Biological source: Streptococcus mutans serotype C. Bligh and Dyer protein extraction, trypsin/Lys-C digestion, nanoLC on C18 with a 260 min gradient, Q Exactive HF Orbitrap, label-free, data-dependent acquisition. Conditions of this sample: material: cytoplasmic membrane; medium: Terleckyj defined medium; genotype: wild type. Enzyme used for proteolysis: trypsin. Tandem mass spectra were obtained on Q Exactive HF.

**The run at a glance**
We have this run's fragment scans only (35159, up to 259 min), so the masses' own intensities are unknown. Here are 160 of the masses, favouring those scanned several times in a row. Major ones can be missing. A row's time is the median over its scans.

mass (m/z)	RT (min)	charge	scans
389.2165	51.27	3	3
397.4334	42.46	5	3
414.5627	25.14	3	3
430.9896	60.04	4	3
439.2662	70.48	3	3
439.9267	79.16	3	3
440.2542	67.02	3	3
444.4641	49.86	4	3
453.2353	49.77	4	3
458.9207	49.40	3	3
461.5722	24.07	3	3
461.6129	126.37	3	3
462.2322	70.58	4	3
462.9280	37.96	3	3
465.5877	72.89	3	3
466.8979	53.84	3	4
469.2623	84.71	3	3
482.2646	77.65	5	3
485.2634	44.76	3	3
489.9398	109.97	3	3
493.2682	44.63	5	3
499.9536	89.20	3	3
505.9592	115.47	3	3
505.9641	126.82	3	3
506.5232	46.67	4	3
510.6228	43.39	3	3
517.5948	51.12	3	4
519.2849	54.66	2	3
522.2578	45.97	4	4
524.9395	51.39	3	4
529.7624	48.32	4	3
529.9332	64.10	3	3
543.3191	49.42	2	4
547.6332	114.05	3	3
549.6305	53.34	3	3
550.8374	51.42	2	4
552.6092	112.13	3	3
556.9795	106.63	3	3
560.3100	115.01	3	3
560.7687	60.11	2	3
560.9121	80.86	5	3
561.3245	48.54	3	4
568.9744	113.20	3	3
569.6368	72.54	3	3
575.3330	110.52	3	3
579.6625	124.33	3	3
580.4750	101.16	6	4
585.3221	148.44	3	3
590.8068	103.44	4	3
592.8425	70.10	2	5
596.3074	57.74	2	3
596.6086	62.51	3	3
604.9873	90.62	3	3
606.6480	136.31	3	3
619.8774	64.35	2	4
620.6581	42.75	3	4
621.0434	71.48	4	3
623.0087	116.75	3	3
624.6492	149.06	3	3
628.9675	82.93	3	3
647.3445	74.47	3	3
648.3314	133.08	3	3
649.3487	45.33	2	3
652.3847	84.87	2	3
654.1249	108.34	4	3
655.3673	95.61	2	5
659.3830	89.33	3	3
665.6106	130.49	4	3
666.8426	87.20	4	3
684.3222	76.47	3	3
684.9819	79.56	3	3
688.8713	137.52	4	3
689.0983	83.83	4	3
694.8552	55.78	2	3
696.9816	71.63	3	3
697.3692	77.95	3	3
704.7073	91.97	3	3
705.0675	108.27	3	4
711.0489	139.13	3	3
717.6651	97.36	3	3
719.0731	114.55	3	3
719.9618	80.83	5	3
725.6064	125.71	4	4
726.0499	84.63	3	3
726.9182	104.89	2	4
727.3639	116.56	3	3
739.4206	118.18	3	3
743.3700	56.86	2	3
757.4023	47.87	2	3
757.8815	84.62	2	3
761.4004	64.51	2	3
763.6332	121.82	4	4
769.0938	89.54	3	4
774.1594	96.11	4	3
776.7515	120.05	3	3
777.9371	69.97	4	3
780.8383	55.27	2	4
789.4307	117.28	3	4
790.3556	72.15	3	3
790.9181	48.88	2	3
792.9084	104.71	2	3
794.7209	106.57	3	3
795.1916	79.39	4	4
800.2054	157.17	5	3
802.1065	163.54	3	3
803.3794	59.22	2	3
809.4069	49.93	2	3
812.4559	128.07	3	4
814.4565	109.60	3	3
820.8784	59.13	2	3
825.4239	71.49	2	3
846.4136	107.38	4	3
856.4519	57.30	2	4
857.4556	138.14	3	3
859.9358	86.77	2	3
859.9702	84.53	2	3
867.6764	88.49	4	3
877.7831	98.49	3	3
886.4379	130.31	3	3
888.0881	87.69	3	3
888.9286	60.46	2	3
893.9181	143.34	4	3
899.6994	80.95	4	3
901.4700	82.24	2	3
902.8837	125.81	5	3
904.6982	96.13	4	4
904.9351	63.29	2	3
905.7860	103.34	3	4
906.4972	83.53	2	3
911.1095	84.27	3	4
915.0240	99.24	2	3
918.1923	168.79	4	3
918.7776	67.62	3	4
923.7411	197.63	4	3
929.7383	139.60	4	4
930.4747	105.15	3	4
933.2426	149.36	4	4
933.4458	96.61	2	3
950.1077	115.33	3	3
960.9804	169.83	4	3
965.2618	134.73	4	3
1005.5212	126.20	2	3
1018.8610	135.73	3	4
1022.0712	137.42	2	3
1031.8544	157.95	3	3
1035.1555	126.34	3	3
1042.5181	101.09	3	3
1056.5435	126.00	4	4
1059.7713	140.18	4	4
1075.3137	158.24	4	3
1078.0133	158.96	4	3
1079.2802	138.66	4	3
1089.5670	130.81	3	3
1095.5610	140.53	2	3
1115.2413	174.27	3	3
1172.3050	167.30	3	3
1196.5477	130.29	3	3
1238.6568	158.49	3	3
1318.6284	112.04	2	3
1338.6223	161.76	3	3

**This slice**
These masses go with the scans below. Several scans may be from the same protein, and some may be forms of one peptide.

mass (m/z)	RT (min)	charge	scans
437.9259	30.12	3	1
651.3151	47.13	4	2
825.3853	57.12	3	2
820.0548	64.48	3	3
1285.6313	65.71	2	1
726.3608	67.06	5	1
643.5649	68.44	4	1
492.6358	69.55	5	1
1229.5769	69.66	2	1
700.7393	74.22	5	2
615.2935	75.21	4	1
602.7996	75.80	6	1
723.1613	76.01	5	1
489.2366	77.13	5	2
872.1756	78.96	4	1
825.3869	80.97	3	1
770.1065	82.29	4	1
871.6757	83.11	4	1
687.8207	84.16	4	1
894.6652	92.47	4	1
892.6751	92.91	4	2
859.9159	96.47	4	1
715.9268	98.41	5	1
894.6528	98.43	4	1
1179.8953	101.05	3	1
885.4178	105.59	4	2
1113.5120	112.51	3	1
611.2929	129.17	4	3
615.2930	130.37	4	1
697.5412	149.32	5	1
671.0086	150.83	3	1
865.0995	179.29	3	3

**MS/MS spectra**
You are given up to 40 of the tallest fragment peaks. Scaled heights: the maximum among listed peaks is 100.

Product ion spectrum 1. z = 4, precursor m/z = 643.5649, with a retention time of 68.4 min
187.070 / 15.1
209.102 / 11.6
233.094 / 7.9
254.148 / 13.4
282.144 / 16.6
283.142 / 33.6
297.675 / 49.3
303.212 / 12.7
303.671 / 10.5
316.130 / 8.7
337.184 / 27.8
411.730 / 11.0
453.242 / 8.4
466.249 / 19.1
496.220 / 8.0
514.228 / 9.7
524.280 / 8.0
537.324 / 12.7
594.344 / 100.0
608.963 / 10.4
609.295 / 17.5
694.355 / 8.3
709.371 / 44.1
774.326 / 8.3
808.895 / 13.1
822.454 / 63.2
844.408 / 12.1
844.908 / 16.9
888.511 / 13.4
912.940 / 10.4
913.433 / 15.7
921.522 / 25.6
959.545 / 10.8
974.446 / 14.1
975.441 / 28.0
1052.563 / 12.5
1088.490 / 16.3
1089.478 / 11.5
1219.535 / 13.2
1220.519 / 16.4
Marked peaks: 303.212 (y2 +RK) | 537.324 (y4 +PH) | 594.344 (y5 +G) | 297.675 (y5++) | 709.371 (y6 +D) | 822.454 (y7 +L) | 411.730 (y7++) | 921.522 (y8 +V) | 1052.563 (y9 +M) | 808.895 (y14++) | 844.408 (y15++ +A) | 912.940 (y16++ +H) | 608.963 (y16+++) | 187.070 (b2 +EG) | 282.144 (b3-H2O) | 514.228 (b5-H2O) | 209.102 (HA internal) | 233.094 (MT internal) | 453.242 (TTIH internal) | 609.295 (y16+++ M+1) | 844.908 (y15++ M+1) | 913.433 (y16++ M+1)
Proposed sequence: EGLMTTIHAYTGDQMVLDGPHRK as its M+1 isotope
Assignment confidence: 0.85
Other candidates: other (confidence 0.15)
From: Glyceraldehyde-3-phosphate dehydrogenase (gapC, Q8DVV3)

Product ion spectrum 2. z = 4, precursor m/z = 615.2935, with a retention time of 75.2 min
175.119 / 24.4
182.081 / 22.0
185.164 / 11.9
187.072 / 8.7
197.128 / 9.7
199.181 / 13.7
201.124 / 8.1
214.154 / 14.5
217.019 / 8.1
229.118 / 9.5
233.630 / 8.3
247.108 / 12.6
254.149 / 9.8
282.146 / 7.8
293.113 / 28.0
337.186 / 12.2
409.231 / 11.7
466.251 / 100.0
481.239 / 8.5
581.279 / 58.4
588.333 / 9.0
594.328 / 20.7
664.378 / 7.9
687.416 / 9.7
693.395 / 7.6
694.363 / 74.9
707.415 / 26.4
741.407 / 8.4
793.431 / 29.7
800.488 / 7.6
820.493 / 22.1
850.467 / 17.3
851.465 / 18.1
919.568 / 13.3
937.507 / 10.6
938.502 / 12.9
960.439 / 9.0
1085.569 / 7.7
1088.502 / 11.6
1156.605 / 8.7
Marked peaks: 175.119 (y1 +R) | 409.231 (y3 +PH) | 466.251 (y4 +G) | 233.630 (y4++) | 581.279 (y5 +D) | 694.363 (y6 +L) | 793.431 (y7 +V) | 187.072 (b2 +EG) | 282.146 (b3-H2O) | 201.124 (LD-CO internal) | 229.118 (LD internal)
Proposed sequence: EGLMTTIHAYTGDQM(+15.99)VLDGPHR
Assignment confidence: 0.50
Other candidates: EGLM(+15.99)TTIHAYTGDQMVLDGPHR (confidence 0.40)
From: Glyceraldehyde-3-phosphate dehydrogenase (gapC, Q8DVV3)

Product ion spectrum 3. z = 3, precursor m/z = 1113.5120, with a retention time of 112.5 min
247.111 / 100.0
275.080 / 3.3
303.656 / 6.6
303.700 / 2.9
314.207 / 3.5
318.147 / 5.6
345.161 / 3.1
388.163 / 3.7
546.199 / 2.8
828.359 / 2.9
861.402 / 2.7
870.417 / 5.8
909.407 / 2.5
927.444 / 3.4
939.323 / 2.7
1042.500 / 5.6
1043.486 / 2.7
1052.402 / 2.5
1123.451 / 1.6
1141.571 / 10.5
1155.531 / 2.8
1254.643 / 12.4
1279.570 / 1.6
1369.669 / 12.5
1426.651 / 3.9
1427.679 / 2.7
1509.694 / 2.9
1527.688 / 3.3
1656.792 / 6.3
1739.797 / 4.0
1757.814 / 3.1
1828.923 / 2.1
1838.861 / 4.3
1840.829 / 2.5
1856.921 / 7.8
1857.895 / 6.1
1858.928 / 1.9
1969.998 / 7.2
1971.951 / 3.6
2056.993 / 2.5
Marked peaks: 247.111 (y2 +PM) | 318.147 (y3 +A) | 314.207 (b3 +TIV) | 1042.500 (b9) | 1141.571 (b10 +V) | 1254.643 (b11 +L) | 1369.669 (b12 +D) | 1656.792 (b15 +GTE) | 1757.814 (b16 +T) | 1856.921 (b17 +V) | 1969.998 (b18 +I) | 2056.993 (b19 +S) | 1739.797 (b16-H2O) | 870.417 (b16-H2O++) | 1838.861 (b17-H2O) | 275.080 (NC(+57.02) internal) | 345.161 (C(+57.02)LA internal) | 388.163 (NC(+57.02)L internal)
Proposed sequence: TIVFNTNHDVLDGTETVISGASC(+57.02)TTNC(+57.02)LAPM
Assignment confidence: 0.90
From: Glyceraldehyde-3-phosphate dehydrogenase (gapC, Q8DVV3)

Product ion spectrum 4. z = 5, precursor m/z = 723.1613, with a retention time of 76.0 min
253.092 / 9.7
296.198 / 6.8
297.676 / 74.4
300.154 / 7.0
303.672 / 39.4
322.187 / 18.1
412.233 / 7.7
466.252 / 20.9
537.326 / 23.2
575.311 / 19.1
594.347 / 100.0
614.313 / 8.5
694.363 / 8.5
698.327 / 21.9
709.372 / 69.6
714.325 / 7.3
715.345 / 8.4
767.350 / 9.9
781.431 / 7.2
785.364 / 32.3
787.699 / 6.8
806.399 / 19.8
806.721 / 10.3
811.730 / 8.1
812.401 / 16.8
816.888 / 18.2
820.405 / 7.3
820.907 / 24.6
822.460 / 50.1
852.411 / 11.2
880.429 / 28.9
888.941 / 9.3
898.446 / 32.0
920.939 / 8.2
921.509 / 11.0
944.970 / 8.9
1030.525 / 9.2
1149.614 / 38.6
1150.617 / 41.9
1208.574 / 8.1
Marked peaks: 537.326 (y4) | 594.347 (y5 +G) | 297.676 (y5++) | 709.372 (y6 +D) | 822.460 (y7 +L) | 816.888 (y14++) | 852.411 (y15++ +A) | 920.939 (y16++ +H) | 322.187 (b3 +ALH) | 698.327 (b6 +DNF) | 785.364 (b7 +S) | 898.446 (b8 +I) | 1208.574 (b22++) | 888.941 (y16-CH4SO++) | 767.350 (b7-H2O) | 880.429 (b8-H2O) | 820.907 (b15-H2O++) | 253.092 (HD internal) | 300.154 (EGL internal)
Proposed sequence: ALHDNFSIKEGLMTTIHAYTGDQM(+15.99)VLDGPHRK
Assignment confidence: 0.90
From: Glyceraldehyde-3-phosphate dehydrogenase (gapC, Q8DVV3)

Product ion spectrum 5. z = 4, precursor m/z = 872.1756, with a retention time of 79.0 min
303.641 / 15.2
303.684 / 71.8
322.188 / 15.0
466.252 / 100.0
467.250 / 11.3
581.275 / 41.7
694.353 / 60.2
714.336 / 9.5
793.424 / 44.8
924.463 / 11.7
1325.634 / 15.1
Marked peaks: 466.252 (y4) | 581.275 (y5 +D) | 694.353 (y6 +L) | 793.424 (y7 +V) | 924.463 (y8 +M) | 1325.634 (y12) | 322.188 (b3 +ALH)
Proposed sequence: ALHDNFSIKEGLM(+15.99)TTIHAYTGDQMVLDGPHR as its M+2 isotope
Assignment confidence: 0.55
Other candidates: other (confidence 0.45)
From: Glyceraldehyde-3-phosphate dehydrogenase (gapC, Q8DVV3), if the peptide is right

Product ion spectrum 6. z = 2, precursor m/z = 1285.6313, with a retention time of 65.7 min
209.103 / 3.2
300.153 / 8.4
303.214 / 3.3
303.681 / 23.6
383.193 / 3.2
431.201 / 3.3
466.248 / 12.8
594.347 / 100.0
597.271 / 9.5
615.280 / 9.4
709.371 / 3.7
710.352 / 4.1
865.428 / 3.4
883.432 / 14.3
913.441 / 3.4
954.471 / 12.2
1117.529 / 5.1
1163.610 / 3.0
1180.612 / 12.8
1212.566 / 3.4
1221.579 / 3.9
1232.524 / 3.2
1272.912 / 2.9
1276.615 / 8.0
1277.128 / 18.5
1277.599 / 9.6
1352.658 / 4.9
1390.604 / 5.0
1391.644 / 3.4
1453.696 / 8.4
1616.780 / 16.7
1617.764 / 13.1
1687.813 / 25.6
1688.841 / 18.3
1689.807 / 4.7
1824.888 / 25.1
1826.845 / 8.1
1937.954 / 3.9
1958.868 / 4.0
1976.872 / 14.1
Marked peaks: 303.214 (y2 +RK) | 594.347 (y5 +GPH) | 709.371 (y6 +D) | 1180.612 (y10) | 1352.658 (y12 +GD) | 1453.696 (y13 +T) | 1616.780 (y14 +Y) | 1687.813 (y15 +A) | 1824.888 (y16 +H) | 1937.954 (y17 +I) | 300.153 (b3 +EGL) | 431.201 (b4 +M) | 883.432 (b8) | 954.471 (b9 +A) | 1117.529 (b10 +Y) | 1390.604 (b13 +TGD) | 1976.872 (b18) | 1212.566 (b22++) | 1163.610 (y10-NH3) | 615.280 (b6-H2O) | 865.428 (b8-H2O) | 1958.868 (b18-H2O) | 1276.615 (prec-H2O++) | 1277.128 (prec-NH3++) | 209.103 (HA internal) | 383.193 (LDGP internal)
Proposed sequence: EGLMTTIHAYTGDQMVLDGPHRK
Assignment confidence: 0.99
From: Glyceraldehyde-3-phosphate dehydrogenase (gapC, Q8DVV3)

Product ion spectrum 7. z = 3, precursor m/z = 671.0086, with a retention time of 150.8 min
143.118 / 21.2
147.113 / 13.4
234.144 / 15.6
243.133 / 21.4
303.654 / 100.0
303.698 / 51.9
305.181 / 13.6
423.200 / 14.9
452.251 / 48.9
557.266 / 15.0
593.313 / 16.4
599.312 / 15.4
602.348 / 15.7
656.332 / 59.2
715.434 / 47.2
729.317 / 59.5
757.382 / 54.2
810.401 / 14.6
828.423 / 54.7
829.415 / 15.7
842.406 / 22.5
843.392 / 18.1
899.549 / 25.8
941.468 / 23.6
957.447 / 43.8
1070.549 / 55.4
Marked peaks: 147.113 (y1 +K) | 234.144 (y2 +S) | 305.181 (y3 +A) | 452.251 (y4 +F) | 599.312 (y5 +F) | 656.332 (y6 +G) | 757.382 (y7 +T) | 828.423 (y8 +A) | 1070.549 (y10 +LE) | 729.317 (b7) | 842.406 (b8 +I) | 941.468 (b9 +V) | 810.401 (y8-H2O) | 243.133 (EI internal) | 423.200 (GFFA internal)
Proposed sequence: WAADGVEIVLEATGFFASK
Assignment confidence: 0.99
From: Glyceraldehyde-3-phosphate dehydrogenase (gapC, Q8DVV3)

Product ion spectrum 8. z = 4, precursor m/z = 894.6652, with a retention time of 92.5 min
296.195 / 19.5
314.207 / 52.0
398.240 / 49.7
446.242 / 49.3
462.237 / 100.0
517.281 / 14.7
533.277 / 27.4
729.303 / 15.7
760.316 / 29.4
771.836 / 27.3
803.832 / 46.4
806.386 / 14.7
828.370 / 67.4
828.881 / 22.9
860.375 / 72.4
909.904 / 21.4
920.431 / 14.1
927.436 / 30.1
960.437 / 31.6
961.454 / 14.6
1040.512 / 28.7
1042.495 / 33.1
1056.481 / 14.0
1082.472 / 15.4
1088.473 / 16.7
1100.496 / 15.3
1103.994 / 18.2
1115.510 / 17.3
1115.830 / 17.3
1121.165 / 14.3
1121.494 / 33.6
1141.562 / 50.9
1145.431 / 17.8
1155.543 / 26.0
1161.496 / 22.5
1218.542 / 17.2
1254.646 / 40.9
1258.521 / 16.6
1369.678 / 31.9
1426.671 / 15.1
Marked peaks: no assignments
Proposed sequence: no reliable match

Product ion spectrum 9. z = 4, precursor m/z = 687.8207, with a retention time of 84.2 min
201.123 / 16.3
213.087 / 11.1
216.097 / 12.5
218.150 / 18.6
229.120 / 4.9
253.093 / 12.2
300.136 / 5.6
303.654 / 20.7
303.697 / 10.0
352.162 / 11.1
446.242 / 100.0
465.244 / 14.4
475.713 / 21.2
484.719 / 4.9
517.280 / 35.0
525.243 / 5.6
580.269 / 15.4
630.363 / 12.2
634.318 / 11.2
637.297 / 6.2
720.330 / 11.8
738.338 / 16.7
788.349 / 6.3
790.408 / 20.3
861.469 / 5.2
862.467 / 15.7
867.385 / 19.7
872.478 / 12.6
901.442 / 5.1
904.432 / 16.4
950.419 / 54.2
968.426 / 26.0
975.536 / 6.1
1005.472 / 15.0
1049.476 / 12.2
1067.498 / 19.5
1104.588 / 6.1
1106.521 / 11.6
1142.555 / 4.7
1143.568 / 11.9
Marked peaks: 218.150 (y2 +AK) | 446.242 (y4 +PM) | 517.280 (y5 +A) | 630.363 (y6 +L) | 904.432 (y8 +NC(+57.02)) | 1005.472 (y9 +T) | 1106.521 (y10 +T) | 253.093 (b2 +HD) | 352.162 (b3 +V) | 465.244 (b4 +L) | 580.269 (b5 +D) | 637.297 (b6 +G) | 738.338 (b7 +T) | 867.385 (b8 +E) | 968.426 (b9 +T) | 484.719 (b9++) | 1067.498 (b10 +V) | 634.318 (b12++ +IS) | 201.123 (y2-NH3) | 720.330 (b7-H2O) | 950.419 (b9-H2O) | 475.713 (b9-H2O++) | 1049.476 (b10-H2O) | 525.243 (b10-H2O++) | 216.097 (TN internal) | 229.120 (LD internal) | 300.136 (APM internal)
Proposed sequence: HDVLDGTETVISGASC(+57.02)TTNC(+57.02)LAPMAK
Assignment confidence: 0.99
From: Glyceraldehyde-3-phosphate dehydrogenase (gapC, Q8DVV3)

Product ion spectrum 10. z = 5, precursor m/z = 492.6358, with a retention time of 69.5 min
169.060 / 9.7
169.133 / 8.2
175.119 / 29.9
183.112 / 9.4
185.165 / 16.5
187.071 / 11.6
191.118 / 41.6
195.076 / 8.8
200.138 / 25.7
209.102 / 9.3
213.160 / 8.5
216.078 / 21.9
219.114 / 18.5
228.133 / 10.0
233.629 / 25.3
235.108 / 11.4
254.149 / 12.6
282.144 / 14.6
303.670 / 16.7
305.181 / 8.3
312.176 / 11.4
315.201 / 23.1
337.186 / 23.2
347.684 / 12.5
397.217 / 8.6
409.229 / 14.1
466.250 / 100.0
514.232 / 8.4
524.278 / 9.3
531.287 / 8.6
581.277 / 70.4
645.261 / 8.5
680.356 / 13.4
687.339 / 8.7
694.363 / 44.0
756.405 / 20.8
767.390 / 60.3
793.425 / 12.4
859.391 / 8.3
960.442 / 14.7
Marked peaks: 175.119 (y1 +R) | 312.176 (y2 +H) | 409.229 (y3 +P) | 466.250 (y4 +G) | 233.629 (y4++) | 581.277 (y5 +D) | 694.363 (y6 +L) | 347.684 (y6++) | 793.425 (y7 +V) | 397.217 (y7++) | 187.071 (b2 +EG) | 169.060 (b2-H2O) | 282.144 (b3-H2O) | 514.232 (b5-H2O) | 185.165 (VL-CO internal) | 209.102 (HA internal) | 213.160 (VL internal) | 235.108 (AY internal)
Proposed sequence: EGLMTTIHAYTGDQM(+15.99)VLDGPHR as its M+1 isotope
Assignment confidence: 0.80
Other candidates: EGLM(+15.99)TTIHAYTGDQMVLDGPHR as its M+1 isotope (confidence 0.10)
From: Glyceraldehyde-3-phosphate dehydrogenase (gapC, Q8DVV3)

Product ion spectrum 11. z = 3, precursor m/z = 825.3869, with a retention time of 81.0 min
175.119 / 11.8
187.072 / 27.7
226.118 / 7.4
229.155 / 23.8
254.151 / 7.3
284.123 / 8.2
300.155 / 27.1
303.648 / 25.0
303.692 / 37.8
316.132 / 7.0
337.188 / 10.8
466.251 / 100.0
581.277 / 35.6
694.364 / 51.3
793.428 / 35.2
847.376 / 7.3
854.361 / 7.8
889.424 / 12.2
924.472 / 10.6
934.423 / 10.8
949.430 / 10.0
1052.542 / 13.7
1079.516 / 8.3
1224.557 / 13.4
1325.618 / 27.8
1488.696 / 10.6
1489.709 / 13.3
Marked peaks: 175.119 (y1 +R) | 466.251 (y4 +GPH) | 581.277 (y5 +D) | 694.364 (y6 +L) | 793.428 (y7 +V) | 924.472 (y8 +M) | 1052.542 (y9 +Q) | 1224.557 (y11 +GD) | 1325.618 (y12 +T) | 1488.696 (y13 +Y) | 187.072 (b2 +EG) | 300.155 (b3 +L) | 1489.709 (y13 M+1)
Proposed sequence: EGLM(+15.99)TTIH(+15.99)AYTGDQMVLDGPHR
Assignment confidence: 0.75
Other candidates: EGLM(+15.99)TTIHAYTGDQM(+15.99)VLDGPHR (confidence 0.20)
From: Glyceraldehyde-3-phosphate dehydrogenase (gapC, Q8DVV3)

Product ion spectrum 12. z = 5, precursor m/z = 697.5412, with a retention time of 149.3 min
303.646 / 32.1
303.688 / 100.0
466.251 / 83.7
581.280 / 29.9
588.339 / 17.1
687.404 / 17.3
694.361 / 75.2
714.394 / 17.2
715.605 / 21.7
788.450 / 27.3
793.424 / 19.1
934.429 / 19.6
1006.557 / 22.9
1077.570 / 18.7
Marked peaks: 466.251 (y4) | 581.280 (y5 +D) | 694.361 (y6 +L) | 793.424 (y7 +V)
Proposed sequence: ALHDNFSIKEGLM(+15.99)TTIHAYTGDQMVLDGPHR
Assignment confidence: 0.45
Other candidates: ALHDNFSIKEGLMTTIHAYTGDQM(+15.99)VLDGPHR (confidence 0.15); other (confidence 0.40)
From: Glyceraldehyde-3-phosphate dehydrogenase (gapC, Q8DVV3), if the peptide is right

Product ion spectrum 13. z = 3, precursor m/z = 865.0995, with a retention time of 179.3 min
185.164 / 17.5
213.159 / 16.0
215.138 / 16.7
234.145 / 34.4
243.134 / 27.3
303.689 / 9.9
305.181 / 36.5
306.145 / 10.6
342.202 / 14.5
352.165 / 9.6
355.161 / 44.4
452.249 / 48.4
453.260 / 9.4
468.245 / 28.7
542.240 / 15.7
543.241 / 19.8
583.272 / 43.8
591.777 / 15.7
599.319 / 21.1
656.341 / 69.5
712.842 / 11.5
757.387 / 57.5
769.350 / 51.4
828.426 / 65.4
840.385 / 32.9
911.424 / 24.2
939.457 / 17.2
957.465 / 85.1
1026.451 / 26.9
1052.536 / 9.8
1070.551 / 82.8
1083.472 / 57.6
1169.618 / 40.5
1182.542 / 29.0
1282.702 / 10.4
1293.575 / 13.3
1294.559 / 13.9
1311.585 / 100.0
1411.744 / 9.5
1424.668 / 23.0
Relative to scan 7, this peptide measures about 582.27 Da heavier. Shared peaks include that scan's y2, y3, y4, y5, y6, y7, y8 and y10. Moved by the same mass: scan 7's b7 to 1311.585 (b12 here), b8 to 1424.668 (b13 here).
Marked peaks: 234.145 (y2 +SK) | 305.181 (y3 +A) | 452.249 (y4 +F) | 599.319 (y5 +F) | 656.341 (y6 +G) | 757.387 (y7 +T) | 828.426 (y8 +A) | 957.465 (y9 +E) | 1070.551 (y10 +L) | 1169.618 (y11 +V) | 1282.702 (y12 +I) | 1411.744 (y13 +E) | 355.161 (b3 +PEQ) | 468.245 (b4 +I) | 583.272 (b5 +D) | 769.350 (b6 +W) | 840.385 (b7 +A) | 911.424 (b8 +A) | 1026.451 (b9 +D) | 1083.472 (b10 +G) | 1182.542 (b11 +V) | 1311.585 (b12 +E) | 1424.668 (b13 +I) | 939.457 (y9-H2O) | 1052.536 (y10-H2O) | 1293.575 (b12-H2O) | 1294.559 (b12-NH3) | 185.164 (IV-CO internal) | 213.159 (IV internal) | 215.138 (EI-CO internal) | 243.134 (EI internal) | 306.145 (TGF internal) | 342.202 (VEI internal) | 352.165 (GFF internal)
Proposed sequence: PEQIDWAADGVEIVLEATGFFASK
Assignment confidence: 0.99
From: Glyceraldehyde-3-phosphate dehydrogenase (gapC, Q8DVV3)

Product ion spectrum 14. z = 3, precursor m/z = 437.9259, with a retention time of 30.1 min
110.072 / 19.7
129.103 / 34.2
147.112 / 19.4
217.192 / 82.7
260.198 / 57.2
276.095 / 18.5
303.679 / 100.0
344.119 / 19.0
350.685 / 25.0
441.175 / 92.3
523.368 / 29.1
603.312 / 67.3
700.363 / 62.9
Marked peaks: 147.112 (y1 +K) | 260.198 (y2 +I) | 603.312 (y6) | 700.363 (y7 +P) | 350.685 (y7++) | 129.103 (y1-H2O) | 523.368 (b5-H2O) | 344.119 (GGND internal) | 441.175 (PGGND internal)
Proposed sequence: KVVITAPGGNDIK
Assignment confidence: 0.90
From: Glyceraldehyde-3-phosphate dehydrogenase (gapC, Q8DVV3)

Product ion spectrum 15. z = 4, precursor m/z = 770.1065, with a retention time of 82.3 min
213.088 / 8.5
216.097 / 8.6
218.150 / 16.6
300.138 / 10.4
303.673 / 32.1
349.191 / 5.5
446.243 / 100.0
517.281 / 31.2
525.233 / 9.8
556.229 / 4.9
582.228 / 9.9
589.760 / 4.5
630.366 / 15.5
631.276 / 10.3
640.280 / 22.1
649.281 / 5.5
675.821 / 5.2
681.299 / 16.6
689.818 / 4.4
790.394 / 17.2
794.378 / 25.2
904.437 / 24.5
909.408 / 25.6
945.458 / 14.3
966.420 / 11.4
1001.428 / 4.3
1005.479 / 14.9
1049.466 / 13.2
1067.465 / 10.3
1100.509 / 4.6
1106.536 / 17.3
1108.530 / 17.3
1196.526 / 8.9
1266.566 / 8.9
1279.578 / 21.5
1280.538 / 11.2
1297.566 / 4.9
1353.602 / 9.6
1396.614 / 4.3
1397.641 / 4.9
Against scan 9, the neutral mass is about 329.14 Da heavier. Recurring here: that scan's y2, y4, y5, y6, y8, y9 and y10. Moved by the same mass: scan 9's b2 to 582.228 (b5 here), b3 to 681.299 (b6 here), b4 to 794.378 (b7 here), b5 to 909.408 (b8 here), b6 to 966.420 (b9 here).
Marked peaks: 218.150 (y2 +AK) | 349.191 (y3 +M) | 446.243 (y4 +P) | 517.281 (y5 +A) | 630.366 (y6 +L) | 790.394 (y7 +C(+57.02)) | 904.437 (y8 +N) | 1005.479 (y9 +T) | 1106.536 (y10 +T) | 1266.566 (y11 +C(+57.02)) | 1353.602 (y12 +S) | 216.097 (b2 +NT) | 582.228 (b5 +NHD) | 681.299 (b6 +V) | 794.378 (b7 +L) | 909.408 (b8 +D) | 966.420 (b9 +G) | 1067.465 (b10 +T) | 1196.526 (b11 +E) | 1297.566 (b12 +T) | 649.281 (b12++) | 1049.466 (b10-H2O) | 525.233 (b10-H2O++) | 589.760 (b11-H2O++) | 1280.538 (b12-NH3) | 640.280 (b12-H2O++) | 689.818 (b13-H2O++) | 300.138 (APM internal)
Proposed sequence: NTNHDVLDGTETVISGASC(+57.02)TTNC(+57.02)LAPMAK
Assignment confidence: 0.99
From: Glyceraldehyde-3-phosphate dehydrogenase (gapC, Q8DVV3)

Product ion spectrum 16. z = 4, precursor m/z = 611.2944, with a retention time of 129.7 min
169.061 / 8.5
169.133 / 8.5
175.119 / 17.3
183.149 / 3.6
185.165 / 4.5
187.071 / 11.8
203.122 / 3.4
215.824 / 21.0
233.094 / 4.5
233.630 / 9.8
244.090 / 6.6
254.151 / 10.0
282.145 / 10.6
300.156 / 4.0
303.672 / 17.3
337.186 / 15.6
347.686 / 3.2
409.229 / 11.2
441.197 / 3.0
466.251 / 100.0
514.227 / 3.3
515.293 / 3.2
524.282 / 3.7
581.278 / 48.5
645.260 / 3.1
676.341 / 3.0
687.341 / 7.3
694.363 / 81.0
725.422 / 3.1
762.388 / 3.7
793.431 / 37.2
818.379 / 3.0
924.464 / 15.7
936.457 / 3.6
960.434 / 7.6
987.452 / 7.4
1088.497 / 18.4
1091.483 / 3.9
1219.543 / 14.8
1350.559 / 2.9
Against scan 6, the neutral mass is about 128.10 Da lighter. Shared peaks include scan 6's b3. Shifted by that mass: that scan's y2 to 175.119 (y1 here), y5 to 466.251 (y4 here), y6 to 581.278 (y5 here).
Marked peaks: 175.119 (y1 +R) | 409.229 (y3 +PH) | 466.251 (y4 +G) | 233.630 (y4++) | 581.278 (y5 +D) | 694.363 (y6 +L) | 347.686 (y6++) | 793.431 (y7 +V) | 924.464 (y8 +M) | 187.071 (b2 +EG) | 300.156 (b3 +L) | 169.061 (b2-H2O) | 282.145 (b3-H2O) | 936.457 (b9-H2O) | 233.094 (MT internal) | 244.090 (DQ internal)
Proposed sequence: EGLMTTIHAYTGDQMVLDGPHR
Assignment confidence: 0.90
From: Glyceraldehyde-3-phosphate dehydrogenase (gapC, Q8DVV3)

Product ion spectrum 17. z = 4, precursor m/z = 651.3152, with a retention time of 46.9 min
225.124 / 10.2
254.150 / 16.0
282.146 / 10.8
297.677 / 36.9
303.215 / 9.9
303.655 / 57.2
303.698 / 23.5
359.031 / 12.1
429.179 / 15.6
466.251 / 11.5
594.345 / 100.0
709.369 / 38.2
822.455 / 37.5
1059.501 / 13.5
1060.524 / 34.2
Against scan 6, this peptide measures about 31.98 Da heavier. Recurring here: scan 6's y2, y5 and y6.
Marked peaks: 303.215 (y2 +RK) | 594.345 (y5 +GPH) | 297.677 (y5++) | 709.369 (y6 +D) | 822.455 (y7 +L) | 282.146 (b3-H2O) | 429.179 (b4-H2O)
Proposed sequence: EGLM(+15.99)TTIHAYTGDQM(+15.99)VLDGPHRK
Assignment confidence: 0.60
Other candidates: other (confidence 0.40)
From: Glyceraldehyde-3-phosphate dehydrogenase (gapC, Q8DVV3), if the peptide is right

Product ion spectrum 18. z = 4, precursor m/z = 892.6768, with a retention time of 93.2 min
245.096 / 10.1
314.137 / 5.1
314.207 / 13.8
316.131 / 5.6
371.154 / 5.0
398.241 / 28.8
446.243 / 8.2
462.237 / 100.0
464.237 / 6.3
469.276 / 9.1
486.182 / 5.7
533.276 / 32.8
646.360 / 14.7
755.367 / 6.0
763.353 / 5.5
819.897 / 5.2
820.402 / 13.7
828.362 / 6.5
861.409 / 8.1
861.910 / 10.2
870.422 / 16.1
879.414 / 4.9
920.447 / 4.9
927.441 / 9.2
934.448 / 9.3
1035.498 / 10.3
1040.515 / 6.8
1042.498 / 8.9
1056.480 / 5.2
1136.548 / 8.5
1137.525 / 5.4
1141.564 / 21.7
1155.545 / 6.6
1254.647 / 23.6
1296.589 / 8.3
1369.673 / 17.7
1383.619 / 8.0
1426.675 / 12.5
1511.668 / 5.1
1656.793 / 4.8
Compared with scan 3, the neutral mass is about 229.16 Da heavier. Shared peaks include that scan's b3, b9, b10, b11, b12 and b15.
Marked peaks: 462.237 (y4) | 533.276 (y5 +A) | 646.360 (y6 +L) | 820.402 (y7 +C(+71.04)) | 934.448 (y8 +N) | 1035.498 (y9 +T) | 1136.548 (y10 +T) | 1296.589 (y11 +C(+57.02)) | 1383.619 (y12 +S) | 1511.668 (y14 +GA) | 314.207 (b3 +TIV) | 464.237 (b8++) | 1042.498 (b9 +D) | 1141.564 (b10 +V) | 1254.647 (b11 +L) | 1369.673 (b12 +D) | 1656.793 (b15 +GTE) | 879.414 (b16++ +T) | 398.241 (y4-CH4SO) | 469.276 (y5-CH4SO) | 755.367 (b14-H2O++) | 819.897 (b15-H2O++) | 870.422 (b16-H2O++) | 920.447 (b17-NH3++) | 245.096 (PM(+15.99) internal) | 316.131 (APM(+15.99) internal)
Proposed sequence: TIVFNTNHDVLDGTETVISGASC(+57.02)TTNC(+71.04)LAPM(+15.99)AK
Assignment confidence: 0.90
From: Glyceraldehyde-3-phosphate dehydrogenase (gapC, Q8DVV3)

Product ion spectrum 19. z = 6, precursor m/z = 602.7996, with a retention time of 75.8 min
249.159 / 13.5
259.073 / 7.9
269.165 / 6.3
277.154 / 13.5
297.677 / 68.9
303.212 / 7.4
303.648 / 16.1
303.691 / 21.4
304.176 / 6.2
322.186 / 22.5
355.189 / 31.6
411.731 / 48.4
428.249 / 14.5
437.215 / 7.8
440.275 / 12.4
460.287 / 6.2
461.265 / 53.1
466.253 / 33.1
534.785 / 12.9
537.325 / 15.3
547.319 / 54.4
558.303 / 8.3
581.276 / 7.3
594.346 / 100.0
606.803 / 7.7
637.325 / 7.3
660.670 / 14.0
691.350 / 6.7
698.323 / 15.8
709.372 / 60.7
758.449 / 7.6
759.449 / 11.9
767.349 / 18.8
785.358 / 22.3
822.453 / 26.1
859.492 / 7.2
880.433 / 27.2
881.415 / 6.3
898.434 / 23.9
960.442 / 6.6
Marked peaks: 303.212 (y2 +RK) | 440.275 (y3 +H) | 537.325 (y4 +P) | 269.165 (y4++) | 594.346 (y5 +G) | 297.677 (y5++) | 709.372 (y6 +D) | 355.189 (y6++) | 822.453 (y7 +L) | 411.731 (y7++) | 461.265 (y8++ +V) | 322.186 (b3 +ALH) | 437.215 (b4 +D) | 698.323 (b6 +NF) | 785.358 (b7 +S) | 898.434 (b8 +I) | 606.803 (b11++ +KEG) | 304.176 (b3-H2O) | 767.349 (b7-H2O) | 880.433 (b8-H2O) | 881.415 (b8-NH3) | 428.249 (IKEG internal)
Proposed sequence: ALHDNFSIKEGLM(+15.99)TTIHAYTGDQMVLDGPHRK
Assignment confidence: 0.45
Other candidates: ALHDNFSIKEGLMTTIHAYTGDQM(+15.99)VLDGPHRK (confidence 0.45)
From: Glyceraldehyde-3-phosphate dehydrogenase (gapC, Q8DVV3)

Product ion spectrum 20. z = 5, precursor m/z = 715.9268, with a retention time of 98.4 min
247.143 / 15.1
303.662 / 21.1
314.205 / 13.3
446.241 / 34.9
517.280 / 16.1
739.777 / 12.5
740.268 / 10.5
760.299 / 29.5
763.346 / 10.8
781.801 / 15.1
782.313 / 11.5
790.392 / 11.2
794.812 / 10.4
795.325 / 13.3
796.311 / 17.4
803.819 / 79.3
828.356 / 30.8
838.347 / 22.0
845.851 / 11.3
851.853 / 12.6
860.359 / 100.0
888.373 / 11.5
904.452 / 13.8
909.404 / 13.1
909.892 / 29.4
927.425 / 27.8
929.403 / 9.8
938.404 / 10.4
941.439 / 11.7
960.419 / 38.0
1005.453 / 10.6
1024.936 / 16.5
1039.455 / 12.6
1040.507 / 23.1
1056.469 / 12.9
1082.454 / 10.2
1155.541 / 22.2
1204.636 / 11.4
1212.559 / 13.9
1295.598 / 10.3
Marked peaks: no assignments
Proposed sequence: not identified

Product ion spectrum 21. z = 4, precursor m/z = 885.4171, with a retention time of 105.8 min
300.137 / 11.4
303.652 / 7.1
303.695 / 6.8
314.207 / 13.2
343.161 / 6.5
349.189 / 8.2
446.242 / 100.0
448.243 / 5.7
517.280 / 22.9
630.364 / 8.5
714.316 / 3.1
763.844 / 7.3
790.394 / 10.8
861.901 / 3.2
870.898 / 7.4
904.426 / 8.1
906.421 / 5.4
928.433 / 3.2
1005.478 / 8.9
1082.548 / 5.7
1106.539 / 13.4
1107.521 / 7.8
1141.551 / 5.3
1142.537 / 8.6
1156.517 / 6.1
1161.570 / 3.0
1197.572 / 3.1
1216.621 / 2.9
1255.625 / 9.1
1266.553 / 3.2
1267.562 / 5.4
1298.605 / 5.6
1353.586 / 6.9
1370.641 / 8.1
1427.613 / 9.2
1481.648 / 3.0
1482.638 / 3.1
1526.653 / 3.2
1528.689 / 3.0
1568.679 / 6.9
Marked peaks: 349.189 (y3 +MAK) | 446.242 (y4 +P) | 517.280 (y5 +A) | 630.364 (y6 +L) | 790.394 (y7 +C(+57.02)) | 904.426 (y8 +N) | 1005.478 (y9 +T) | 1106.539 (y10 +T) | 1266.553 (y11 +C(+57.02)) | 1353.586 (y12 +S) | 1481.648 (y14 +GA) | 1568.679 (y15 +S) | 314.207 (b3 +TIV) | 1142.537 (b10) | 1255.625 (b11 +L) | 1370.641 (b12 +D) | 870.898 (b16-H2O++) | 300.137 (APM internal)
Proposed sequence: TIVFN(+0.98)TNHDVLDGTETVISGASC(+57.02)TTNC(+57.02)LAPMAK
Assignment confidence: 0.50
Other candidates: TIVFNTN(+0.98)HDVLDGTETVISGASC(+57.02)TTNC(+57.02)LAPMAK (confidence 0.45)
From: Glyceraldehyde-3-phosphate dehydrogenase (gapC, Q8DVV3)

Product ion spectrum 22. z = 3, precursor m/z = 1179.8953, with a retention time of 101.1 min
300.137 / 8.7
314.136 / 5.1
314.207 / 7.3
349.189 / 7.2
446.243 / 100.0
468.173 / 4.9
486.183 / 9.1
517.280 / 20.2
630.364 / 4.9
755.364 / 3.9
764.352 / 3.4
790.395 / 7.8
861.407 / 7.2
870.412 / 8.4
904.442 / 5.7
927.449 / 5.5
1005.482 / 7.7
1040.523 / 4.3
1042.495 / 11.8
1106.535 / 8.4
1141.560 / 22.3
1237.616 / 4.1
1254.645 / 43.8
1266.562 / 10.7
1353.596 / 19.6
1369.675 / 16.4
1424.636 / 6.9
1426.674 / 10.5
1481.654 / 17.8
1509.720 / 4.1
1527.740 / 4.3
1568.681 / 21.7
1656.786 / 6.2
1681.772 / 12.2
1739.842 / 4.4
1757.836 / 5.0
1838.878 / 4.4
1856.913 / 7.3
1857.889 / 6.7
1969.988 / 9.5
Relative to scan 3, the neutral mass is about 199.15 Da heavier. The peaks in common include scan 3's b9, b10, b11, b12, b15, b16, b17 and b18.
Marked peaks: 349.189 (y3 +MAK) | 446.243 (y4 +P) | 517.280 (y5 +A) | 630.364 (y6 +L) | 904.442 (y8 +NC(+57.02)) | 1005.482 (y9 +T) | 1106.535 (y10 +T) | 1266.562 (y11 +C(+57.02)) | 1353.596 (y12 +S) | 1424.636 (y13 +A) | 1481.654 (y14 +G) | 1568.681 (y15 +S) | 1681.772 (y16 +I) | 314.207 (b3 +TIV) | 1042.495 (b9) | 1141.560 (b10 +V) | 1254.645 (b11 +L) | 1369.675 (b12 +D) | 1527.740 (b14 +GT) | 1656.786 (b15 +E) | 1757.836 (b16 +T) | 1856.913 (b17 +V) | 1969.988 (b18 +I) | 1237.616 (b11-NH3) | 1509.720 (b14-H2O) | 755.364 (b14-H2O++) | 1739.842 (b16-H2O) | 870.412 (b16-H2O++) | 1838.878 (b17-H2O) | 300.137 (APM internal)
Proposed sequence: TIVFNTNHDVLDGTETVISGASC(+57.02)TTNC(+57.02)LAPMAK
Assignment confidence: 0.99
From: Glyceraldehyde-3-phosphate dehydrogenase (gapC, Q8DVV3)

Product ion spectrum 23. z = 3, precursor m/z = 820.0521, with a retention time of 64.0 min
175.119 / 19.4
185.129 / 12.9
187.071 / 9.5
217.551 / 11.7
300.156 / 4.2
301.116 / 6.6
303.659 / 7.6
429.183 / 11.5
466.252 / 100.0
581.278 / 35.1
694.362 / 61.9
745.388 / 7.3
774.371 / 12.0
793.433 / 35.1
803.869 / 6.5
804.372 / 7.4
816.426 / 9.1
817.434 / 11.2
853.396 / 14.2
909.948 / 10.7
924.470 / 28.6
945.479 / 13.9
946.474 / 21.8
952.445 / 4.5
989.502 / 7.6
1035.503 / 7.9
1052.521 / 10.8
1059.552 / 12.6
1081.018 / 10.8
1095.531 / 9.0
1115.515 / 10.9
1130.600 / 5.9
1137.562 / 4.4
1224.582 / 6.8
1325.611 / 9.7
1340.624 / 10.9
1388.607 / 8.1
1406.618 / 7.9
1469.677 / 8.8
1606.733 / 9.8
Compared with scan 16, this peptide measures about 15.99 Da heavier. Recurring here: scan 16's b2, b3, y1, y4, y5, y6, y7 and y8.
Marked peaks: 175.119 (y1 +R) | 466.252 (y4 +GPH) | 581.278 (y5 +D) | 694.362 (y6 +L) | 793.433 (y7 +V) | 924.470 (y8 +M) | 1052.521 (y9 +Q) | 1224.582 (y11 +GD) | 1325.611 (y12 +T) | 187.071 (b2 +EG) | 300.156 (b3 +L) | 1406.618 (b13) | 1035.503 (y9-NH3) | 429.183 (b4-H2O) | 952.445 (b9-H2O) | 1115.515 (b10-H2O) | 1388.607 (b13-H2O) | 301.116 (GDQ internal)
Proposed sequence: EGLM(+15.99)TTIHAYTGDQMVLDGPHR
Assignment confidence: 0.99
From: Glyceraldehyde-3-phosphate dehydrogenase (gapC, Q8DVV3)

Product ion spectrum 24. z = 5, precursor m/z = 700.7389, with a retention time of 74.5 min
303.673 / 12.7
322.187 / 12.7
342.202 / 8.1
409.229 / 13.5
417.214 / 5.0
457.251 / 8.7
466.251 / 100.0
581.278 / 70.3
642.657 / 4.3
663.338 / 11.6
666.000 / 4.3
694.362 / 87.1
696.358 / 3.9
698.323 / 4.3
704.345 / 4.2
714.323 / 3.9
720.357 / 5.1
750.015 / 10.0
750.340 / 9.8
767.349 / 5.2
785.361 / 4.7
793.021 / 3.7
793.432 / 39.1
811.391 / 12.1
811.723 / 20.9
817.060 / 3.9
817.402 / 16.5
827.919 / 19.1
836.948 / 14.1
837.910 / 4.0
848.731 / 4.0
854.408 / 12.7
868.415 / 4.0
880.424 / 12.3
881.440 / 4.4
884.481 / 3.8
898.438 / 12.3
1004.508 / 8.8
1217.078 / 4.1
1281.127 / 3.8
Compared with scan 4, the neutral mass is about 112.11 Da lighter. The peaks in common include scan 4's b3, b6, b7 and b8.
Marked peaks: 409.229 (y3 +PHR) | 466.251 (y4 +G) | 581.278 (y5 +D) | 694.362 (y6 +L) | 793.432 (y7 +V) | 322.187 (b3 +ALH) | 698.323 (b6 +DNF) | 785.361 (b7 +S) | 898.438 (b8 +I) | 663.338 (b12++) | 837.910 (b15++ +M(+15.99)TT) | 666.000 (b18+++ +IHA) | 720.357 (b19+++ +Y) | 811.391 (b22+++ +TGD) | 767.349 (b7-H2O) | 880.424 (b8-H2O) | 811.723 (b22+++ M+1)
Proposed sequence: ALHDNFSIKEGLM(+15.99)TTIHAYTGDQM(+15.99)VLDGPHR
Assignment confidence: 0.90
From: Glyceraldehyde-3-phosphate dehydrogenase (gapC, Q8DVV3)

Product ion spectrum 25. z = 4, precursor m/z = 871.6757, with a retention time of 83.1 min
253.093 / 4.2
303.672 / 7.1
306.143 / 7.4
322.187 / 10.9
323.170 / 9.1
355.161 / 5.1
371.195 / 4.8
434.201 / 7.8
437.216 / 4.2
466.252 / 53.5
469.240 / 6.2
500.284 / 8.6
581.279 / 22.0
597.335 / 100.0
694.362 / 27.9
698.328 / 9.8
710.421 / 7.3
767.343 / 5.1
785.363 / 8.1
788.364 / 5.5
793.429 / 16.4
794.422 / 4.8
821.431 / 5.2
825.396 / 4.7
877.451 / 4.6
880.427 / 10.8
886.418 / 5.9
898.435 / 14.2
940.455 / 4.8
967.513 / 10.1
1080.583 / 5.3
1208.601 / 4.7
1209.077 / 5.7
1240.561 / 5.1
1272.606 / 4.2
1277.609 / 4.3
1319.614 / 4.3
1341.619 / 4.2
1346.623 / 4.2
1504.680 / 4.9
Against scan 24, the neutral mass is about 15.98 Da lighter. Recurring here: that scan's b3, b6, b7, b8, y4, y5, y6 and y7.
Marked peaks: 466.252 (y4) | 581.279 (y5 +D) | 694.362 (y6 +L) | 793.429 (y7 +V) | 940.455 (y8 +M(+15.99)) | 1240.561 (y11 +GDQ) | 1341.619 (y12 +T) | 1504.680 (y13 +Y) | 788.364 (y14++ +A) | 322.187 (b3 +ALH) | 437.216 (b4 +D) | 698.328 (b6 +NF) | 785.363 (b7 +S) | 898.435 (b8 +I) | 1208.601 (b22++) | 1272.606 (b23++ +Q) | 767.343 (b7-H2O) | 880.427 (b8-H2O) | 877.451 (b16-H2O++) | 253.093 (HD internal)
Proposed sequence: ALHDNFSIKEGLMTTIHAYTGDQM(+15.99)VLDGPHR
Assignment confidence: 0.99
From: Glyceraldehyde-3-phosphate dehydrogenase (gapC, Q8DVV3)
Further peaks fit a co-eluting peptide: SFAQPQESTTLESQLEQLPPQQK (3+), giving 306.143 (b3) | 434.201 (b4) | 500.284 (y4) | 597.335 (y5) | 710.421 (y6) | 967.513 (y8) | 1319.614 (b12)

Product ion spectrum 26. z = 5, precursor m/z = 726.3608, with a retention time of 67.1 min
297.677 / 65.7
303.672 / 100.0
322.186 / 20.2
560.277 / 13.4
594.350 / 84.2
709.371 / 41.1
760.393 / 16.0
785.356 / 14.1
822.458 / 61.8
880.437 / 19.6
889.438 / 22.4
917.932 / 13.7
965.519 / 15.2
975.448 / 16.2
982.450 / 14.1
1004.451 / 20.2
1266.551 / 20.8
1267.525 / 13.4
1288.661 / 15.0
Against scan 4, this peptide measures about 16.00 Da heavier. Shared peaks include that scan's b3, b7, y5, y5++, y6 and y7.
Marked peaks: 594.350 (y5) | 297.677 (y5++) | 709.371 (y6 +D) | 822.458 (y7 +L) | 322.186 (b3 +ALH) | 785.356 (b7) | 880.437 (b8-H2O)
Proposed sequence: ALHDNFSIKEGLM(+15.99)TTIHAYTGDQM(+15.99)VLDGPHRK
Assignment confidence: 0.60
Other candidates: other (confidence 0.40)
From: Glyceraldehyde-3-phosphate dehydrogenase (gapC, Q8DVV3), if the peptide is right

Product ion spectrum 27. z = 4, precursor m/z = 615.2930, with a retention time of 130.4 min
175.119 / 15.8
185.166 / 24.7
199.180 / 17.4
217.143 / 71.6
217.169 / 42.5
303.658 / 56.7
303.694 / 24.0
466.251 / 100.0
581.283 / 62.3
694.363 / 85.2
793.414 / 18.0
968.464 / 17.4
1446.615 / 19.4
Marked peaks: 175.119 (y1 +R) | 466.251 (y4 +GPH) | 581.283 (y5 +D) | 694.363 (y6 +L)
Proposed sequence: EGLMTTIHAYTGDQM(+15.99)VLDGPHR
Assignment confidence: 0.30
Other candidates: EGLM(+15.99)TTIHAYTGDQMVLDGPHR (confidence 0.30); other (confidence 0.40)
From: Glyceraldehyde-3-phosphate dehydrogenase (gapC, Q8DVV3), if the peptide is right

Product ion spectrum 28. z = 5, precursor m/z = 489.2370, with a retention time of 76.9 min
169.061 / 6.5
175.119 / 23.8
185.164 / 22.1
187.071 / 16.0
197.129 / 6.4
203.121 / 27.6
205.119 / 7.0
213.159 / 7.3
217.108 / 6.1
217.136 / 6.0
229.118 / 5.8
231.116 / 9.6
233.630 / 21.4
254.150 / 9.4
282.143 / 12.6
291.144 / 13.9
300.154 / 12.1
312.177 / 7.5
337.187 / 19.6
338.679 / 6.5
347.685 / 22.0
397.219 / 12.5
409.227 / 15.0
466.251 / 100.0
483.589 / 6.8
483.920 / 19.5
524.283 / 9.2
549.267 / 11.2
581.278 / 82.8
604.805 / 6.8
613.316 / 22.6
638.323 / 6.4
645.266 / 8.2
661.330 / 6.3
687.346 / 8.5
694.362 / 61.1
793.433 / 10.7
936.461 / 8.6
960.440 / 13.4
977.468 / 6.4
Same neutral mass as scan 16, at another charge, but 53 min earlier. Recurring here: that scan's y1, y3, y4, y4++, y5, y6, y6++ and y7.
Marked peaks: 175.119 (y1 +R) | 312.177 (y2 +H) | 409.227 (y3 +P) | 205.119 (y3++) | 466.251 (y4 +G) | 233.630 (y4++) | 581.278 (y5 +D) | 291.144 (y5++) | 694.362 (y6 +L) | 347.685 (y6++) | 793.433 (y7 +V) | 397.219 (y7++) | 187.071 (b2 +EG) | 300.154 (b3 +L) | 338.679 (y6-H2O++) | 169.061 (b2-H2O) | 282.143 (b3-H2O) | 936.461 (b9-H2O) | 185.164 (VL-CO internal) | 203.121 (MV-CO internal) | 213.159 (VL internal) | 229.118 (LD internal) | 231.116 (MV internal)
Proposed sequence: EGLMTTIHAYTGDQMVLDGPHR
Assignment confidence: 0.90
From: Glyceraldehyde-3-phosphate dehydrogenase (gapC, Q8DVV3)

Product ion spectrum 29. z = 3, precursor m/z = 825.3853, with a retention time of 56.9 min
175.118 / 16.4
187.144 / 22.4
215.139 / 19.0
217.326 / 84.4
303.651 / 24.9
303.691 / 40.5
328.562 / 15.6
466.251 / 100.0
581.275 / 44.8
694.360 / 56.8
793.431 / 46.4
Compared with scan 23, the neutral mass is about 16.00 Da heavier. Recurring here: that scan's y1, y4, y5, y6 and y7.
Marked peaks: 175.118 (y1 +R) | 466.251 (y4 +GPH) | 581.275 (y5 +D) | 694.360 (y6 +L) | 793.431 (y7 +V) | 187.144 (TI-CO internal) | 215.139 (TI internal)
Proposed sequence: EGLM(+15.99)TTIHAYTGDQM(+15.99)VLDGPHR
Assignment confidence: 0.60
Other candidates: other (confidence 0.40)
From: Glyceraldehyde-3-phosphate dehydrogenase (gapC, Q8DVV3), if the peptide is right

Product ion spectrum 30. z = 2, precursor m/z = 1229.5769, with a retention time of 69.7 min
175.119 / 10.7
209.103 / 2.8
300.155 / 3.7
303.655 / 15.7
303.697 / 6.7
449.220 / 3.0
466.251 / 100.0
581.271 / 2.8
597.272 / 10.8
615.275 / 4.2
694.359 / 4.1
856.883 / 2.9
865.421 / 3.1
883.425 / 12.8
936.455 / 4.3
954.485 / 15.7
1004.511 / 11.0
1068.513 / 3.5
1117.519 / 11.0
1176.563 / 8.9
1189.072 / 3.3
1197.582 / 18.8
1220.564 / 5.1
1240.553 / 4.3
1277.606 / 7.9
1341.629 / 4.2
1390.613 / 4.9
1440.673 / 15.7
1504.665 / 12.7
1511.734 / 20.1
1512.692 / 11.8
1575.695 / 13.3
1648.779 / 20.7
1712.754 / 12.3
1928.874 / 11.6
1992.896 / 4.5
Same neutral mass as scan 23, at another charge, but 6 min later. A modification may sit on another residue here, which would move the fragments between the two sites. Recurring here: scan 23's b3, y1, y4, y5 and y6.
Marked peaks: 175.119 (y1 +R) | 466.251 (y4 +GPH) | 581.271 (y5 +D) | 694.359 (y6 +L) | 1068.513 (y9 +QM(+15.99)V) | 1240.553 (y11 +GD) | 1341.629 (y12 +T) | 1504.665 (y13 +Y) | 1575.695 (y14 +A) | 1712.754 (y15 +H) | 856.883 (y15++) | 300.155 (b3 +EGL) | 883.425 (b8) | 954.485 (b9 +A) | 1117.519 (b10 +Y) | 1390.613 (b13 +TGD) | 1992.896 (b18) | 449.220 (y4-NH3) | 1004.511 (y9-CH4SO) | 1176.563 (y11-CH4SO) | 1277.606 (y12-CH4SO) | 1440.673 (y13-CH4SO) | 615.275 (b6-H2O) | 865.421 (b8-H2O) | 936.455 (b9-H2O) | 1928.874 (b18-CH4SO) | 1220.564 (prec-H2O++) | 209.103 (HA internal)
Proposed sequence: EGLMTTIHAYTGDQM(+15.99)VLDGPHR
Assignment confidence: 0.99
From: Glyceraldehyde-3-phosphate dehydrogenase (gapC, Q8DVV3)

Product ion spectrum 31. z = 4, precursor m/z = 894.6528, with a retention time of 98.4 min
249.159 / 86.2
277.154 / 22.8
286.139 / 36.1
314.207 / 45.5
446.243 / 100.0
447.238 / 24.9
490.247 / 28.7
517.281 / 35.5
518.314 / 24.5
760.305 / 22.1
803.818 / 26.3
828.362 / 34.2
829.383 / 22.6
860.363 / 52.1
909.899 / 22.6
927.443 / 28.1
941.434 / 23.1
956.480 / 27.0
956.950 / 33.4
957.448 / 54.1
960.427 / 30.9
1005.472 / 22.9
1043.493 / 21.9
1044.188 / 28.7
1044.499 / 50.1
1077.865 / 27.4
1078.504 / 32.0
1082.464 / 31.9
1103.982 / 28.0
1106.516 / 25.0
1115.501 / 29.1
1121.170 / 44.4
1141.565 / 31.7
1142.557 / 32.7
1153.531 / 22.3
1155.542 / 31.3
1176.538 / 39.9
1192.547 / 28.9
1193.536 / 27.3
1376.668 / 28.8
Marked peaks: no assignments
Proposed sequence: unknown

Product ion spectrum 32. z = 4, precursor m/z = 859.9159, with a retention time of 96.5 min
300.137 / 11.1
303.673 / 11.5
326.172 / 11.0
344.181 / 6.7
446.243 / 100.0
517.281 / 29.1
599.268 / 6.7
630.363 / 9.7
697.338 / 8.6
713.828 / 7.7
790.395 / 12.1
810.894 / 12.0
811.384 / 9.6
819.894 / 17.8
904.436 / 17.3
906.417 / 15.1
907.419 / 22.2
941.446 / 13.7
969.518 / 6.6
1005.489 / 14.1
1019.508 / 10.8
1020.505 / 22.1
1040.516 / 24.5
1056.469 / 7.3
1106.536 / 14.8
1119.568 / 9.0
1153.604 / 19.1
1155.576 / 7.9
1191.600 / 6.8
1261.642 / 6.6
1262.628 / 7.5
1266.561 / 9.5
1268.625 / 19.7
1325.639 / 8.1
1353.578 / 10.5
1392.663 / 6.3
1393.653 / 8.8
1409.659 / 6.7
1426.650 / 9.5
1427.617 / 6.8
Compared with scan 22, this peptide measures about 101.03 Da lighter. Shared peaks include scan 22's y4, y5, y6, y8, y9, y10 and y11. Moved by the same mass: that scan's b9 to 941.446 (b8 here), b10 to 1040.516 (b9 here), b11 to 1153.604 (b10 here), b12 to 1268.625 (b11 here).
Marked peaks: 446.243 (y4) | 517.281 (y5 +A) | 630.363 (y6 +L) | 790.395 (y7 +C(+57.02)) | 904.436 (y8 +N) | 1005.489 (y9 +T) | 1106.536 (y10 +T) | 1266.561 (y11 +C(+57.02)) | 941.446 (b8) | 1040.516 (b9 +V) | 1153.604 (b10 +L) | 1268.625 (b11 +D) | 1325.639 (b12 +G) | 1409.659 (b13-NH3) | 819.894 (b15-H2O++) | 300.137 (APM internal)
Proposed sequence: IVFNTNHDVLDGTETVISGASC(+57.02)TTNC(+57.02)LAPMAK
Assignment confidence: 0.90
From: Glyceraldehyde-3-phosphate dehydrogenase (gapC, Q8DVV3)

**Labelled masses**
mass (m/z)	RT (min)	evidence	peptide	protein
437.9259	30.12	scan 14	KVVITAPGGNDIK	gapC
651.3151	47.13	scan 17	EGLM(+15.99)TTIHAYTGDQM(+15.99)VLDGPHRK (uncertain)	gapC, if the peptide is right
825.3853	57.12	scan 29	EGLM(+15.99)TTIHAYTGDQM(+15.99)VLDGPHR (uncertain)	gapC, if the peptide is right
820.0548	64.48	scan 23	EGLM(+15.99)TTIHAYTGDQMVLDGPHR	gapC
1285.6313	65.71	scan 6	EGLMTTIHAYTGDQMVLDGPHRK	gapC
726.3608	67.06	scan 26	ALHDNFSIKEGLM(+15.99)TTIHAYTGDQM(+15.99)VLDGPHRK (uncertain)	gapC, if the peptide is right
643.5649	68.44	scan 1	EGLMTTIHAYTGDQMVLDGPHRK as its M+1 isotope	gapC
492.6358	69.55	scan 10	EGLMTTIHAYTGDQM(+15.99)VLDGPHR as its M+1 isotope (site uncertain)	gapC
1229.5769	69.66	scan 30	EGLMTTIHAYTGDQM(+15.99)VLDGPHR	gapC
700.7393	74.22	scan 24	ALHDNFSIKEGLM(+15.99)TTIHAYTGDQM(+15.99)VLDGPHR	gapC
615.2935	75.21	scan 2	EGLMTTIHAYTGDQM(+15.99)VLDGPHR (site uncertain)	gapC
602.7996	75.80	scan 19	ALHDNFSIKEGLM(+15.99)TTIHAYTGDQMVLDGPHRK (site uncertain)	gapC
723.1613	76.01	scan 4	ALHDNFSIKEGLMTTIHAYTGDQM(+15.99)VLDGPHRK	gapC
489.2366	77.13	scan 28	EGLMTTIHAYTGDQMVLDGPHR	gapC
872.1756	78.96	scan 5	ALHDNFSIKEGLM(+15.99)TTIHAYTGDQMVLDGPHR as its M+2 isotope (uncertain)	gapC, if the peptide is right
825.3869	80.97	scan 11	EGLM(+15.99)TTIH(+15.99)AYTGDQMVLDGPHR (site uncertain)	gapC
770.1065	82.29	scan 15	NTNHDVLDGTETVISGASC(+57.02)TTNC(+57.02)LAPMAK	gapC
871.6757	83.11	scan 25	ALHDNFSIKEGLMTTIHAYTGDQM(+15.99)VLDGPHR	gapC
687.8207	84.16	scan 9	HDVLDGTETVISGASC(+57.02)TTNC(+57.02)LAPMAK	gapC
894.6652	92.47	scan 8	unknown	-
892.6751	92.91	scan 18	TIVFNTNHDVLDGTETVISGASC(+57.02)TTNC(+71.04)LAPM(+15.99)AK	gapC
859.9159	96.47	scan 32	IVFNTNHDVLDGTETVISGASC(+57.02)TTNC(+57.02)LAPMAK	gapC
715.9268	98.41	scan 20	unknown	-
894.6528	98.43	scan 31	unknown	-
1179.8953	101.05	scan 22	TIVFNTNHDVLDGTETVISGASC(+57.02)TTNC(+57.02)LAPMAK	gapC
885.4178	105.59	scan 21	TIVFN(+0.98)TNHDVLDGTETVISGASC(+57.02)TTNC(+57.02)LAPMAK (site uncertain)	gapC
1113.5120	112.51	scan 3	TIVFNTNHDVLDGTETVISGASC(+57.02)TTNC(+57.02)LAPM	gapC
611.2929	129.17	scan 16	EGLMTTIHAYTGDQMVLDGPHR	gapC
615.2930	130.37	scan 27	EGLMTTIHAYTGDQM(+15.99)VLDGPHR (only a guess)	gapC, if the peptide is right
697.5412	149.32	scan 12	ALHDNFSIKEGLM(+15.99)TTIHAYTGDQMVLDGPHR (only a guess)	gapC, if the peptide is right
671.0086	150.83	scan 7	WAADGVEIVLEATGFFASK	gapC
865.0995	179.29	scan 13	PEQIDWAADGVEIVLEATGFFASK	gapC

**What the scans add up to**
- Scans 1, 2, 3, 4, 6, 7, 9, 10, 11, 13, 14, 15, 16, 18, 19, 21, 22, 23, 24, 25, 28, 30 and 32: 12 peptides of Glyceraldehyde-3-phosphate dehydrogenase (gapC, Q8DVV3). These scans cover residues 80-103 and 118-195 of its 337 residues. Scans 5, 12, 17, 26, 27 and 29 may belong here too.